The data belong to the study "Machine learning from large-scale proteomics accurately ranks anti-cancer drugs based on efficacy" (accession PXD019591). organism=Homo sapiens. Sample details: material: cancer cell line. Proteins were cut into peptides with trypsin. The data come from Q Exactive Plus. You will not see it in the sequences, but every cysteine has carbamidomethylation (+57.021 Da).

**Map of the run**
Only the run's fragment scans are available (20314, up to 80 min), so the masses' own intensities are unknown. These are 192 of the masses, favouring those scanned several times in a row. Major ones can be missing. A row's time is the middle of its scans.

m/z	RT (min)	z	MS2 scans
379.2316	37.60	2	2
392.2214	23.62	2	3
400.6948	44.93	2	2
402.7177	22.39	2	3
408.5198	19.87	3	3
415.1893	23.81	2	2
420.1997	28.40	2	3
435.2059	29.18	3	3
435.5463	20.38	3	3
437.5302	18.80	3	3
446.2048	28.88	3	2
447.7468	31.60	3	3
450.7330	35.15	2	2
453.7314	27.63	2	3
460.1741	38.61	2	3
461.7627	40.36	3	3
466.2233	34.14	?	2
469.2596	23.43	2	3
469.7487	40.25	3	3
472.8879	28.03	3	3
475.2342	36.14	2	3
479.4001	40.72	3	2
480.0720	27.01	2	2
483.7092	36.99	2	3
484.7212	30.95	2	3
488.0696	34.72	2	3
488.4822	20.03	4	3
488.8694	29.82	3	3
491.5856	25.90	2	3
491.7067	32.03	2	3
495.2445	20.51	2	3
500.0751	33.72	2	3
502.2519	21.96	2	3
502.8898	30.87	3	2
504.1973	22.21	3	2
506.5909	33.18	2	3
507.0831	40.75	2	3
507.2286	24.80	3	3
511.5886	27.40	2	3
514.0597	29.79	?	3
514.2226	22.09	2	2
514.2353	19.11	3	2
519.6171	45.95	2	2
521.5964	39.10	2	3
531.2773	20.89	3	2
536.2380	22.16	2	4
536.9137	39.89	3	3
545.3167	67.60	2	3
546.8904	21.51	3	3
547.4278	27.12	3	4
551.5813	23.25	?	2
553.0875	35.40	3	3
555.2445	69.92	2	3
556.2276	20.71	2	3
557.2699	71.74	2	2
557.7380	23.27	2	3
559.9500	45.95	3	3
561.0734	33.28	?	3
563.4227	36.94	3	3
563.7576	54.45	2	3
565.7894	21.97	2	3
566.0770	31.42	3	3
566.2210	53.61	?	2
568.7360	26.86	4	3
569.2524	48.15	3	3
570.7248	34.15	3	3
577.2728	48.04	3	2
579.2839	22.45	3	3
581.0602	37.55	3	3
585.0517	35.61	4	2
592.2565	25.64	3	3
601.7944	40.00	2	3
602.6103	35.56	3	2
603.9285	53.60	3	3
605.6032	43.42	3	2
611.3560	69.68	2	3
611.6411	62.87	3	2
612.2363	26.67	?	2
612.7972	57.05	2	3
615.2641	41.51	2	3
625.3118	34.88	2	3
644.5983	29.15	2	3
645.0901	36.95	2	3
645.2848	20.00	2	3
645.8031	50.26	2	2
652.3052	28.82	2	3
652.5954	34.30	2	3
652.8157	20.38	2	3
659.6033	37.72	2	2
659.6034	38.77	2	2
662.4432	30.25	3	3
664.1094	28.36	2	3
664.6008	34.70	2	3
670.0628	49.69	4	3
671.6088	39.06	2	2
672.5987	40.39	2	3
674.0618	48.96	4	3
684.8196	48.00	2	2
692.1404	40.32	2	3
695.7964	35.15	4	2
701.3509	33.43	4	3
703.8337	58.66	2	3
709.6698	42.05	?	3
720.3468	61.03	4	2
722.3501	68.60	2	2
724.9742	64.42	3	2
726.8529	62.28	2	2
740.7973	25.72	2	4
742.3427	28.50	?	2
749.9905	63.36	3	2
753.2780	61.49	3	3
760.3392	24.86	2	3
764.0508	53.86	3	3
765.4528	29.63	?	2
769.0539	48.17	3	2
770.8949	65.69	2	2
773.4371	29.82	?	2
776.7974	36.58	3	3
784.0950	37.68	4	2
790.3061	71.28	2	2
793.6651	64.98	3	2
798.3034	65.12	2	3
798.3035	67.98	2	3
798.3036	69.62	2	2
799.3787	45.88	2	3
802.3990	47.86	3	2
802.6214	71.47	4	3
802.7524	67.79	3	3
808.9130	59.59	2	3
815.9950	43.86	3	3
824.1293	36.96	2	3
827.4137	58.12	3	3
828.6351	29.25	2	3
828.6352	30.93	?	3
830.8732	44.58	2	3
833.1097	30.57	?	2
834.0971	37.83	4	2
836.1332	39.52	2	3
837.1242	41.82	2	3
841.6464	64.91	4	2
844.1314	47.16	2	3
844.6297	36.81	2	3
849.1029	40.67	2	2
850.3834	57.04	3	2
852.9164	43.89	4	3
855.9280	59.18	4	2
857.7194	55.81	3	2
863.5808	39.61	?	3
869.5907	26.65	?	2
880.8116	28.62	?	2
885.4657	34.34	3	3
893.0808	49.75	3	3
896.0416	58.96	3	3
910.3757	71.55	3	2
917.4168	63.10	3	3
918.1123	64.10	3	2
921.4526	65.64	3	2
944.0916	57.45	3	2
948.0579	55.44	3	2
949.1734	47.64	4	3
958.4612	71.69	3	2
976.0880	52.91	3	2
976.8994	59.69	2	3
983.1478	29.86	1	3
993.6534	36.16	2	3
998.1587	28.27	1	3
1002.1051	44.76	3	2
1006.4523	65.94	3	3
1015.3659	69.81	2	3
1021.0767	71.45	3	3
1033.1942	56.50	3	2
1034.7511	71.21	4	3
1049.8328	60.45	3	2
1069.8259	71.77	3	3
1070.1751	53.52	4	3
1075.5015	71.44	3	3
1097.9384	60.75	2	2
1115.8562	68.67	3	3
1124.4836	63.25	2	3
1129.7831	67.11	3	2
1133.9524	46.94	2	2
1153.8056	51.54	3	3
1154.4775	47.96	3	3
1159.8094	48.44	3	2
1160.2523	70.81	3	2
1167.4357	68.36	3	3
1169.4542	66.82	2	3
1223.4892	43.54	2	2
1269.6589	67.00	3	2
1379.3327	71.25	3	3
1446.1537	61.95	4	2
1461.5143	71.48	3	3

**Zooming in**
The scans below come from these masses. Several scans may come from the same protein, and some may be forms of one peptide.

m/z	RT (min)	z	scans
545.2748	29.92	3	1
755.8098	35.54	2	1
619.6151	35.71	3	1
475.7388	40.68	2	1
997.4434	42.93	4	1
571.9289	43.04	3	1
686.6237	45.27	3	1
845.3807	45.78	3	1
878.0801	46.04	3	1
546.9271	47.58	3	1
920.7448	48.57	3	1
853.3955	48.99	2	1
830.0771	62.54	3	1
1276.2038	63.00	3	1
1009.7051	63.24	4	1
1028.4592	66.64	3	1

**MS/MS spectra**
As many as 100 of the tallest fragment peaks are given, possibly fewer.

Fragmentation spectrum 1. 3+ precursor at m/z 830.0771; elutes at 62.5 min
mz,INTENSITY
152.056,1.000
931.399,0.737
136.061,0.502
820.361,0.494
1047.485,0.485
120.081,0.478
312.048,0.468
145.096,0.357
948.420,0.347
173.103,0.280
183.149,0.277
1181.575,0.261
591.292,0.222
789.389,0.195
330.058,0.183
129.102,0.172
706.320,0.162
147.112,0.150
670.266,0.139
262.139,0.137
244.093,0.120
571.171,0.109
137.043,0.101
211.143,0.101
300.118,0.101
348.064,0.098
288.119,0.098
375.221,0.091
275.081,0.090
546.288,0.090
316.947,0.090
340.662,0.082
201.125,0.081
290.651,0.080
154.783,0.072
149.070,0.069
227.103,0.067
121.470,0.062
Fragment matches:
147.112 → y1 +K
262.139 → y2 +D
375.221 → y3 +L
546.288 → y5 +GN
706.320 → y6 +C
820.361 → y7 +N
948.420 → y8 +Q
1047.485 → y9 +V
288.119 → b3 +TAD
1181.575 → b11
591.292 → b11^2+
129.102 → y1-18
931.399 → y8-17
145.096 → a2
201.125 → int SL
244.093 → int DQ
275.081 → int NC
120.081 → F immonium
Candidate: TADQTSLHLVDFLVQNCGNLDK
Estimated probability: 0.90
Also possible: none close
Protein: Arf-GAP with SH3 domain, ANK repeat and PH domain-containing protein 1 (ASAP1, Q9ULH1)

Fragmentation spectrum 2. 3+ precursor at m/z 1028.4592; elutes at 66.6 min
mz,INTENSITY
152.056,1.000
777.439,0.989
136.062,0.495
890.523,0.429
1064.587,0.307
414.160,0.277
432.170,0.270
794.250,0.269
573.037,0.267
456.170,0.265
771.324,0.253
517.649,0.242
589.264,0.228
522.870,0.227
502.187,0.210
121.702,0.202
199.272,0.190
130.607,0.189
Fragment matches:
777.439 → y7
890.523 → y8 +I
1064.587 → y10 +SS
432.170 → b4
414.160 → b4-18
Candidate: QSTDPFATSSTDPFS[+79.9663]AANNSSITSVETLK
Estimated probability: 0.15
Also possible: QSTDPFATS[+79.9663]STDPFSAANNSSITSVETLK 0.15; QSTDPFATSS[+79.9663]TDPFSAANNSSITSVETLK 0.10; QSTDPFATSST[+79.9663]DPFSAANNSSITSVETLK 0.10
Localization is not certain.
Protein: Epidermal growth factor receptor substrate 15 (EPS15, P42566), if the peptide is right

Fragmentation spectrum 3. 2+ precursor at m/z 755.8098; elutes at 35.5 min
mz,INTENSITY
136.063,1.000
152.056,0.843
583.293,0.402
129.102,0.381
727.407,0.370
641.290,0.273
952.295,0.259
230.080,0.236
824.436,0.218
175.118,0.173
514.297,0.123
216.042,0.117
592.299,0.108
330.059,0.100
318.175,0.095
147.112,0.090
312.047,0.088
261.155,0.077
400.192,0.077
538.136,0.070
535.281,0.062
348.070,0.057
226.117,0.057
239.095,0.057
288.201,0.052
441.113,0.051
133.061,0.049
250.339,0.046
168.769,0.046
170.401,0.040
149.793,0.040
Fragment matches:
147.112 → y1 +K
261.155 → y2 +N
318.175 → y3 +G
824.436 → y7
952.295 → b8
129.102 → y1-18
538.136 → b5-18
216.042 → Y(ph) immonium
Candidate: [-17.0265]-QGGY[+79.9663]SMHQLQGNK
Estimated probability: 0.75
Also possible: [-17.0265]-QGGYS[+79.9663]MHQLQGNK 0.10
Localization is not certain.
Protein: Arf-GAP with SH3 domain, ANK repeat and PH domain-containing protein 1 (ASAP1, Q9ULH1)

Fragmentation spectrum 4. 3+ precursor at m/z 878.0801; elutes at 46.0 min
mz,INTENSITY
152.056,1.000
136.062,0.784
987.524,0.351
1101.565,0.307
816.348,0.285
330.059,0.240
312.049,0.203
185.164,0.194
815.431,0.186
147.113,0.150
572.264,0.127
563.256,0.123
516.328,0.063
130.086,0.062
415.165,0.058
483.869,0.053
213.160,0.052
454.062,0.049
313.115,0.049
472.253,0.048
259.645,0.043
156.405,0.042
Fragment matches:
147.113 → y1 +K
816.348 → y7
213.160 → b2 +VL
516.328 → b4 +FR
987.524 → b9
1101.565 → b10 +N
130.086 → y1-17
185.164 → a2
Candidate: VLFRPSDTANSSNQDALS[+79.9663]SNTSLK
Estimated probability: 0.25
Also possible: VLFRPSDTANSSNQDALSS[+79.9663]NTSLK 0.20; VLFRPSDTANSSNQDALSSNTS[+79.9663]LK 0.20; VLFRPSDTANSSNQDALSSNT[+79.9663]SLK 0.20
Localization is not certain.
Protein: ER membrane protein complex subunit 5 (MMGT1, Q8N4V1)

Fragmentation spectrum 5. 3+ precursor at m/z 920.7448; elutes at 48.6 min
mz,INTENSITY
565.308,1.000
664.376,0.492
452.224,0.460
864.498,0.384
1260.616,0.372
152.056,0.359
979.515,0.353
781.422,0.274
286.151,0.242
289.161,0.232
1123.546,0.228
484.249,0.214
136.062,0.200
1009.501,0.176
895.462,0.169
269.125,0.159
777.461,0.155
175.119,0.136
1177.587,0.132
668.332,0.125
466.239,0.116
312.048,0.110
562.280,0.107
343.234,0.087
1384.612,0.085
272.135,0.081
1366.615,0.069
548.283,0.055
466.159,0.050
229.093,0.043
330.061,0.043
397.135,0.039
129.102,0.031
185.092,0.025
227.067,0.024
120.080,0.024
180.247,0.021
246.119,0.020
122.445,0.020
Fragment matches:
175.119 → y1 +R
289.161 → y2 +N
452.224 → y3 +Y
565.308 → y4 +L
664.376 → y5 +V
777.461 → y6 +L
864.498 → y7 +S
979.515 → y8 +D
286.151 → b2 +ER
484.249 → b4 +PT
668.332 → b6 +PS
781.422 → b7 +L
895.462 → b8 +N
1009.501 → b9 +N
1123.546 → b10 +N
562.280 → b10^2+
1384.612 → b12 +CT
272.135 → y2-17
548.283 → y4-17
1177.587 → y10-98
269.125 → b2-17
466.239 → b4-18
1366.615 → b12-18
185.092 → int PS
229.093 → int NN
Candidate: ERPTPSLNNNCTTS[+79.9663]EDSLVLYNR
Estimated probability: 0.80
Also possible: ERPTPSLNNNCTT[+79.9663]SEDSLVLYNR 0.10; ERPTPSLNNNCT[+79.9663]TSEDSLVLYNR 0.05
Localization is not certain.
Protein: Bifunctional glutamate/proline--tRNA ligase (EPRS1, P07814)

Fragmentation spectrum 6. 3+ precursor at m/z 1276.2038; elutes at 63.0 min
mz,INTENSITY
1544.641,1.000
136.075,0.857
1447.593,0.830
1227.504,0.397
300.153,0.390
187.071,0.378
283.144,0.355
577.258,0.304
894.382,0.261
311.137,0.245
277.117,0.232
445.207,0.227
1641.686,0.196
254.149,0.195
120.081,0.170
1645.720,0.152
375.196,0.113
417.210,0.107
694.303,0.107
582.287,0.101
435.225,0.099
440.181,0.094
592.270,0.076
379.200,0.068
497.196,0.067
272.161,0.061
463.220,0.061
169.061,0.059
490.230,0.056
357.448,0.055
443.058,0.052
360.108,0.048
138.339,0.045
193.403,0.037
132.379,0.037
Fragment matches:
375.196 → y3 +NNK
490.230 → y4 +D
577.258 → y5 +S
894.382 → y8 +STE
1227.504 → y11 +GFE
1447.593 → y13 +GY
1645.720 → y15 +VV
1544.641 → y28^2+
187.071 → b2 +EG
300.153 → b3 +I
463.220 → b4 +Y
169.061 → b2-18
445.207 → b4-18
592.270 → b5-18
272.161 → a3
435.225 → a4
277.117 → int FE
283.144 → int YF-28
311.137 → int YF
440.181 → int YFE
120.081 → F immonium
136.075 → Y immonium
Candidate: EGIYFEPDCSSEDMDHGVLVVGYGFESTESDNNK
Estimated probability: 0.90
Also possible: none close
Protein: Procathepsin L (CTSL, P07711)

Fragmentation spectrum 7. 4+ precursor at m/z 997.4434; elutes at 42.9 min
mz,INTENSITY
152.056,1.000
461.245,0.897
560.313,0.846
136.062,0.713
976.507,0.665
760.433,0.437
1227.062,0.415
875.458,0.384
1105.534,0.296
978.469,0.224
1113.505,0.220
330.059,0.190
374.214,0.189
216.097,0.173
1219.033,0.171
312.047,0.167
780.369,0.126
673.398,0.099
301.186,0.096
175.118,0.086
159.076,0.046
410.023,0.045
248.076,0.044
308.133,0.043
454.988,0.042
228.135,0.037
Fragment matches:
175.118 → y1 +R
374.214 → y3 +AQ
461.245 → y4 +S
560.313 → y5 +V
673.398 → y6 +L
760.433 → y7 +S
875.458 → y8 +D
976.507 → y9 +T
1105.534 → y10 +E
159.076 → b2 +TG
216.097 → b3 +G
1219.033 → b24^2+
1113.505 → b23-98^2+
228.135 → int NL
Candidate: TGGIGDSRPPS[+79.9663]FHPHAGGGSQENLDNDTETDSLVSAQR
Estimated probability: 0.30
Also possible: TGGIGDS[+79.9663]RPPSFHPHAGGGSQENLDNDTETDSLVSAQR 0.30; TGGIGDSRPPSFHPHAGGGS[+79.9663]QENLDNDTETDSLVSAQR 0.25
Localization is not certain.
Protein: Segment polarity protein dishevelled homolog DVL-3 (DVL3, Q92997)

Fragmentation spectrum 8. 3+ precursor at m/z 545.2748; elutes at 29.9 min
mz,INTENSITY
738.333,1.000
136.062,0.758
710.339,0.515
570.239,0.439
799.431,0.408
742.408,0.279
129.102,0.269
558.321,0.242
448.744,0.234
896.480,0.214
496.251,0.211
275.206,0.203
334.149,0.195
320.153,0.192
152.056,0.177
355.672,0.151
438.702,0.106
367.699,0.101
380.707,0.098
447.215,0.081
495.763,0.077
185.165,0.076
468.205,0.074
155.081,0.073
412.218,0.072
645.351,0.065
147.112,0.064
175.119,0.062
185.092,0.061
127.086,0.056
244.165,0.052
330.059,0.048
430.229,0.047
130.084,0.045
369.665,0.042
Fragment matches:
147.112 → y1 +K
275.206 → y2 +K
558.321 → y5 +PAD
645.351 → y6 +S
742.408 → y7 +P
799.431 → y8 +G
896.480 → y9 +P
448.744 → y9^2+
570.239 → b4
334.149 → b5^2+ +P
738.333 → b6 +A
369.665 → b6^2+
129.102 → y1-18
130.084 → y1-17
710.339 → a6
127.086 → int PG-28
155.081 → int PG
185.092 → int PS
412.218 → int PADK
468.205 → int PSPAD
Candidate: Y[+79.9663]RGLPAPGPSPADKK
Estimated probability: 0.99
Also possible: none close
Protein: Actin nucleation-promoting factor WAS (WAS, P42768)

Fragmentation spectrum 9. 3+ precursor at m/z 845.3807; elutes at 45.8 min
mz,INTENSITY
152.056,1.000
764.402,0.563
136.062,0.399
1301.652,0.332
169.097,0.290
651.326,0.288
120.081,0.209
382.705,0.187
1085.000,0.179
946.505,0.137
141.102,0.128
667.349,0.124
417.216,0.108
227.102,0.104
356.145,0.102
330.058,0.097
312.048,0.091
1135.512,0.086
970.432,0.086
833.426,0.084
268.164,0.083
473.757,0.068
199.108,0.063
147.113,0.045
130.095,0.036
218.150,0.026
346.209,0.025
Fragment matches:
147.113 → y1 +K
218.150 → y2 +A
346.209 → y3 +Q
667.349 → y6 +PSH
764.402 → y7 +P
382.705 → y7^2+
169.097 → b2 +AP
268.164 → b3 +V
1135.512 → b11
833.426 → y8-98
417.216 → y8-98^2+
946.505 → y9-98
473.757 → y9-98^2+
1301.652 → y12-98
651.326 → y12-98^2+
1085.000 → y20-98^2+
970.432 → b10-18
141.102 → a2
199.108 → int PE-28
227.102 → int PE
356.145 → int PEE
120.081 → F immonium
Candidate: APVPSTCSSTFPEELS[+79.9663]PPSHQAK
Estimated probability: 0.90
Also possible: none close
Protein: Nuclear mitotic apparatus protein 1 (NUMA1, Q14980)

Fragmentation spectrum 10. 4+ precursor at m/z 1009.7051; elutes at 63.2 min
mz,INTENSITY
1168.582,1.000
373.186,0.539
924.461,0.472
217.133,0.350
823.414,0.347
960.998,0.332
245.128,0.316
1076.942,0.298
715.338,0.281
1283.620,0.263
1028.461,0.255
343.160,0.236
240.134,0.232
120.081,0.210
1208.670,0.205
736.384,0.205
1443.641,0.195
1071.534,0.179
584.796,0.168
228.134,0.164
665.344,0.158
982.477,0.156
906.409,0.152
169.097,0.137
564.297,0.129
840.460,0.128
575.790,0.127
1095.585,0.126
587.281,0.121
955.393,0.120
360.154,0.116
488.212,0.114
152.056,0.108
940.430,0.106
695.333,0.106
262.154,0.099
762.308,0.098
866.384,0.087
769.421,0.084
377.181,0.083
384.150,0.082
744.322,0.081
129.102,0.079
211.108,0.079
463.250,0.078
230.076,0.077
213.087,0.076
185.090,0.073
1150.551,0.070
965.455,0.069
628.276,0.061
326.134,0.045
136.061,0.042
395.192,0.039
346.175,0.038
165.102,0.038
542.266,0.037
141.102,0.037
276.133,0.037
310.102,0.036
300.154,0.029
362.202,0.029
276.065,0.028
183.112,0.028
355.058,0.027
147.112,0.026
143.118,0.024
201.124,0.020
Fragment matches:
147.112 → y1 +K
362.202 → y3 +TN
463.250 → y4 +T
564.297 → y5 +T
665.344 → y6 +T
736.384 → y7 +A
823.414 → y8 +S
924.461 → y9 +T
1071.534 → y10 +F
1168.582 → y11 +P
584.796 → y11^2+
1283.620 → y12 +D
1443.641 → y13 +C
965.455 → y17^2+
228.134 → b2 +LN
343.160 → b3 +D
587.281 → b5 +PF
715.338 → b6 +Q
129.102 → y1-18
575.790 → y11-18^2+
211.108 → b2-17
326.134 → b3-17
185.090 → int DP-28
213.087 → int DP
217.133 → int PF-28
230.076 → int ND
245.128 → int PF
276.065 → int CD
276.133 → int FQ
346.175 → int PFT
360.154 → int DPF
373.186 → int PFQ
384.150 → int PGND
488.212 → int DPFQ
628.276 → int PFPGND
762.308 → int PEIFCD
120.081 → F immonium
Candidate: LNDPFQPFPGNDS[+79.9663]PKEKDPEIFCDPFTSATTTTNK
Estimated probability: 0.99
Also possible: none close
Protein: Epidermal growth factor receptor substrate 15 (EPS15, P42566)

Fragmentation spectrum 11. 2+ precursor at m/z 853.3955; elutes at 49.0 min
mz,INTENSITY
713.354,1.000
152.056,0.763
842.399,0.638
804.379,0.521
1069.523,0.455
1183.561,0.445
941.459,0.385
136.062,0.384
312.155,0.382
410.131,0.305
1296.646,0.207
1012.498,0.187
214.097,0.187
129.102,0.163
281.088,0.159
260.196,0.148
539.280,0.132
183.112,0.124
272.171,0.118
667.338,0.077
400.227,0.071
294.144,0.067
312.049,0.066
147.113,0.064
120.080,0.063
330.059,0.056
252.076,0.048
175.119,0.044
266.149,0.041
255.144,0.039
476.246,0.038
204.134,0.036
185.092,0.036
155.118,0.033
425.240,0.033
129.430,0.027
Fragment matches:
175.119 → y1 +R
272.171 → y2 +P
400.227 → y4 +GA
713.354 → y7 +PSE
842.399 → y8 +E
941.459 → y9 +V
1012.498 → y10 +A
1069.523 → y11 +G
1183.561 → y12 +N
1296.646 → y13 +L
281.088 → b2 +S[+79.9663]L
410.131 → b3 +E
255.144 → y2-17
183.112 → b2-98
312.155 → b3-98
425.240 → b4-98
539.280 → b5-98
667.338 → b7-98
185.092 → int PS
Candidate: S[+79.9663]LELNGAVEPSEGAPR
Estimated probability: 0.99
Also possible: none close
Protein: Striatin-4 (STRN4, Q9NRL3)

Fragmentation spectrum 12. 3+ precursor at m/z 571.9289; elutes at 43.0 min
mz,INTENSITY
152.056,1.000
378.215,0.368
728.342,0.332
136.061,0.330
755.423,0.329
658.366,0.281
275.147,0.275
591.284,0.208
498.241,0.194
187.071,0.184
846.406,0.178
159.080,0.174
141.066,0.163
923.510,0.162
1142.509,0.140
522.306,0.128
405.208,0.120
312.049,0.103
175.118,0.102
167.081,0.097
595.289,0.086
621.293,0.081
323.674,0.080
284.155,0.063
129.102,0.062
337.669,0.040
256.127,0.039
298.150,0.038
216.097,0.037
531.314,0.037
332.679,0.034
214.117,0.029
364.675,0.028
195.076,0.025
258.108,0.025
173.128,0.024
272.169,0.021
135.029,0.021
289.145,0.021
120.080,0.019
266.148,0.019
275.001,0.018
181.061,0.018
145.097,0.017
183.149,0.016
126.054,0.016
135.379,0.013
Fragment matches:
175.118 → y1 +R
405.208 → y3 +TE
591.284 → y4 +W
728.342 → y5 +H
364.675 → y5^2+
1142.509 → y8 +NNW
621.293 → y9^2+ +V
187.071 → b2 +AD
258.108 → b3 +A
Candidate: ADATNVNNWHWTER
Estimated probability: 0.99
Also possible: none close
Protein: Activator of 90 kDa heat shock protein ATPase homolog 1 (AHSA1, O95433)

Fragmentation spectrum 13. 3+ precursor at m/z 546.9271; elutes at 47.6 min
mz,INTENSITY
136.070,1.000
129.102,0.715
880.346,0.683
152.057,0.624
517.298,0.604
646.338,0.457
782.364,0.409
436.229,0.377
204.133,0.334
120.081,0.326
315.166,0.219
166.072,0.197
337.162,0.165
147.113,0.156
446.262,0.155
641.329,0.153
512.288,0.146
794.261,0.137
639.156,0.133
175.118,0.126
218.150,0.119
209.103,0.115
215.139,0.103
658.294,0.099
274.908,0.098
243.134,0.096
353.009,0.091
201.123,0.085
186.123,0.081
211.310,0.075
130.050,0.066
Fragment matches:
147.113 → y1 +K
204.133 → y2 +G
446.262 → y4 +LE
517.298 → y5 +A
646.338 → y6 +E
880.346 → b8
129.102 → y1-18
186.123 → y2-18
315.166 → y3-18
782.364 → b8-98
Candidate: KLPSDS[+79.9663]GDLEALEGK
Estimated probability: 0.45
Also possible: KLPS[+79.9663]DSGDLEALEGK 0.45
Localization is not certain.
Protein: Ribosome quality control complex subunit NEMF (NEMF, O60524)

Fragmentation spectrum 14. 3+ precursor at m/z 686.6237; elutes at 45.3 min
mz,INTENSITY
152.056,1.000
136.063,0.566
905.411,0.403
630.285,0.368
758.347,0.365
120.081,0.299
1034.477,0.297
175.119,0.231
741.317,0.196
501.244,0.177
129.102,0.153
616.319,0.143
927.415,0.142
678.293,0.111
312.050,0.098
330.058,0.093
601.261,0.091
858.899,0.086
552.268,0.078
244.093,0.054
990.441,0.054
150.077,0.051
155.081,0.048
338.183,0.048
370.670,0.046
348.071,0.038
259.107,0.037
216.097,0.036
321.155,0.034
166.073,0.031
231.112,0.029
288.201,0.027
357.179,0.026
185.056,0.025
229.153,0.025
Fragment matches:
175.119 → y1 +R
338.183 → y2 +Y
501.244 → y3 +Y
630.285 → y4 +E
758.347 → y5 +Q
905.411 → y6 +F
244.093 → b2 +NE
357.179 → b3 +L
321.155 → y2-17
741.317 → y5-17
370.670 → y5-18^2+
858.899 → y13-98^2+
927.415 → b8-98
216.097 → a2
120.081 → F immonium
Candidate: NELRDS[+79.9663]TEQFQEYYR
Estimated probability: 0.65
Also possible: NELRDST[+79.9663]EQFQEYYR 0.35
Localization is not certain.
Protein: WD repeat-containing protein 47 (WDR47, O94967)

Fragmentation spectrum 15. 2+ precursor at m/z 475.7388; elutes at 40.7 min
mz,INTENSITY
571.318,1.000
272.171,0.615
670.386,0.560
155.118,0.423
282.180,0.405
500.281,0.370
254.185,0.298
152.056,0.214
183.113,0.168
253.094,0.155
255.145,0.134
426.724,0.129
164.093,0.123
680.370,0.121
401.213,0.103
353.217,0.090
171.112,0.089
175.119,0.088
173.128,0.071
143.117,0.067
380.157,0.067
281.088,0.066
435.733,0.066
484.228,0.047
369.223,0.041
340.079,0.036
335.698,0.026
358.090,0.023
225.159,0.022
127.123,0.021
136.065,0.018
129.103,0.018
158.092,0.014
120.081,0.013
Fragment matches:
175.119 → y1 +R
272.171 → y2 +P
401.213 → y3 +E
500.281 → y4 +V
571.318 → y5 +A
670.386 → y6 +V
335.698 → y6^2+
281.088 → b2 +S[+79.9663]I
380.157 → b3 +V
158.092 → y1-17
255.145 → y2-17
183.113 → b2-98
282.180 → b3-98
353.217 → b4-98
253.094 → a2
143.117 → int VA-28
171.112 → int VA
Candidate: S[+79.9663]IVAVEPR
Estimated probability: 0.99
Also possible: none close
Protein: Zinc finger MYM-type protein 4 (ZMYM4, Q5VZL5)

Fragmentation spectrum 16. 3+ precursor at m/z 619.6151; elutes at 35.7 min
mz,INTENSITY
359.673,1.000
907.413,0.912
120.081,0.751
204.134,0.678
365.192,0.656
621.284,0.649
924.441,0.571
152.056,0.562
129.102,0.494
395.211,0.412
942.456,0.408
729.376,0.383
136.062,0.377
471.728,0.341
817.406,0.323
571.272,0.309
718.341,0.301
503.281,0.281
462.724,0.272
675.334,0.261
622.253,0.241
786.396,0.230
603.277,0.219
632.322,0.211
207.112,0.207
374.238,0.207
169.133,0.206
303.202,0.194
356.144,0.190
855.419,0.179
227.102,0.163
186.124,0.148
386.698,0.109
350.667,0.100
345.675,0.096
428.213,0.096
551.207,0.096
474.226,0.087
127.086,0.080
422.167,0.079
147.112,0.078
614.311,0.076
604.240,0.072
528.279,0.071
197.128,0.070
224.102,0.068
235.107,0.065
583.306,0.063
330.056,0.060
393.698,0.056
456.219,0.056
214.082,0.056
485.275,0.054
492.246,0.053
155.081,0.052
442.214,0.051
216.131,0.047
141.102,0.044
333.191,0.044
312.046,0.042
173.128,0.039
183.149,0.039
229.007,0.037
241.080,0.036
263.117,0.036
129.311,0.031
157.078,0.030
Fragment matches:
147.112 → y1 +K
204.134 → y2 +G
303.202 → y3 +V
374.238 → y4 +A
503.281 → y5 +E
632.322 → y6 +E
729.376 → y7 +P
365.192 → y7^2+
786.396 → y8 +G
393.698 → y8^2+
235.107 → b2 +FS
492.246 → b4 +KE
621.284 → b5 +E
718.341 → b6 +P
359.673 → b6^2+
817.406 → b7 +V
129.102 → y1-18
186.124 → y2-18
485.275 → y5-18
614.311 → y6-18
855.419 → y9-98
428.213 → y9-98^2+
942.456 → y10-98
471.728 → y10-98^2+
603.277 → b5-18
350.667 → b6-18^2+
207.112 → a2
127.086 → int GP-28
155.081 → int GP
169.133 → int PV-28
197.128 → int PV
227.102 → int EP
356.144 → int EEP
120.081 → F immonium
Candidate: FSKEEPVSS[+79.9663]GPEEAVGK
Estimated probability: 0.95
Also possible: none close
Protein: Nucleolar protein 56 (NOP56, O00567)

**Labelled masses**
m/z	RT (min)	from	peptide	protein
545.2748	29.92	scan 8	Y[+79.9663]RGLPAPGPSPADKK	WAS
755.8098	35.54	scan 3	[-17.0265]-QGGY[+79.9663]SMHQLQGNK (site uncertain)	ASAP1
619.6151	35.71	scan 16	FSKEEPVSS[+79.9663]GPEEAVGK	NOP56
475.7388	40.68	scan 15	S[+79.9663]IVAVEPR	ZMYM4
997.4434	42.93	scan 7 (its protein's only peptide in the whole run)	TGGIGDSRPPS[+79.9663]FHPHAGGGSQENLDNDTETDSLVSAQR (site uncertain)	DVL3 (rests on one peptide)
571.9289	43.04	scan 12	ADATNVNNWHWTER	AHSA1
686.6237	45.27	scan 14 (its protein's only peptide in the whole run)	NELRDS[+79.9663]TEQFQEYYR (site uncertain)	WDR47 (rests on one peptide)
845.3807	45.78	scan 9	APVPSTCSSTFPEELS[+79.9663]PPSHQAK	NUMA1
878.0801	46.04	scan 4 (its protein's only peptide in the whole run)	VLFRPSDTANSSNQDALS[+79.9663]SNTSLK (site uncertain)	MMGT1 (rests on one peptide)
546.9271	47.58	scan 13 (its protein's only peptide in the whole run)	KLPSDS[+79.9663]GDLEALEGK (site uncertain)	NEMF (rests on one peptide)
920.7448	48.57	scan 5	ERPTPSLNNNCTTS[+79.9663]EDSLVLYNR (site uncertain)	EPRS1
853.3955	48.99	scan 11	S[+79.9663]LELNGAVEPSEGAPR	STRN4
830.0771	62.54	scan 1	TADQTSLHLVDFLVQNCGNLDK	ASAP1
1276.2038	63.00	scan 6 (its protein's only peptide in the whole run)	EGIYFEPDCSSEDMDHGVLVVGYGFESTESDNNK	CTSL (rests on one peptide)
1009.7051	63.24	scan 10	LNDPFQPFPGNDS[+79.9663]PKEKDPEIFCDPFTSATTTTNK	EPS15
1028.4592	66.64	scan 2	QSTDPFATSSTDPFS[+79.9663]AANNSSITSVETLK (only a guess)	EPS15, if the peptide is right

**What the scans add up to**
- Scans 1 and 3: 2 peptides of Arf-GAP with SH3 domain, ANK repeat and PH domain-containing protein 1 (ASAP1, Q9ULH1). These scans cover residues 309-321 and 611-632 of its 1129 residues.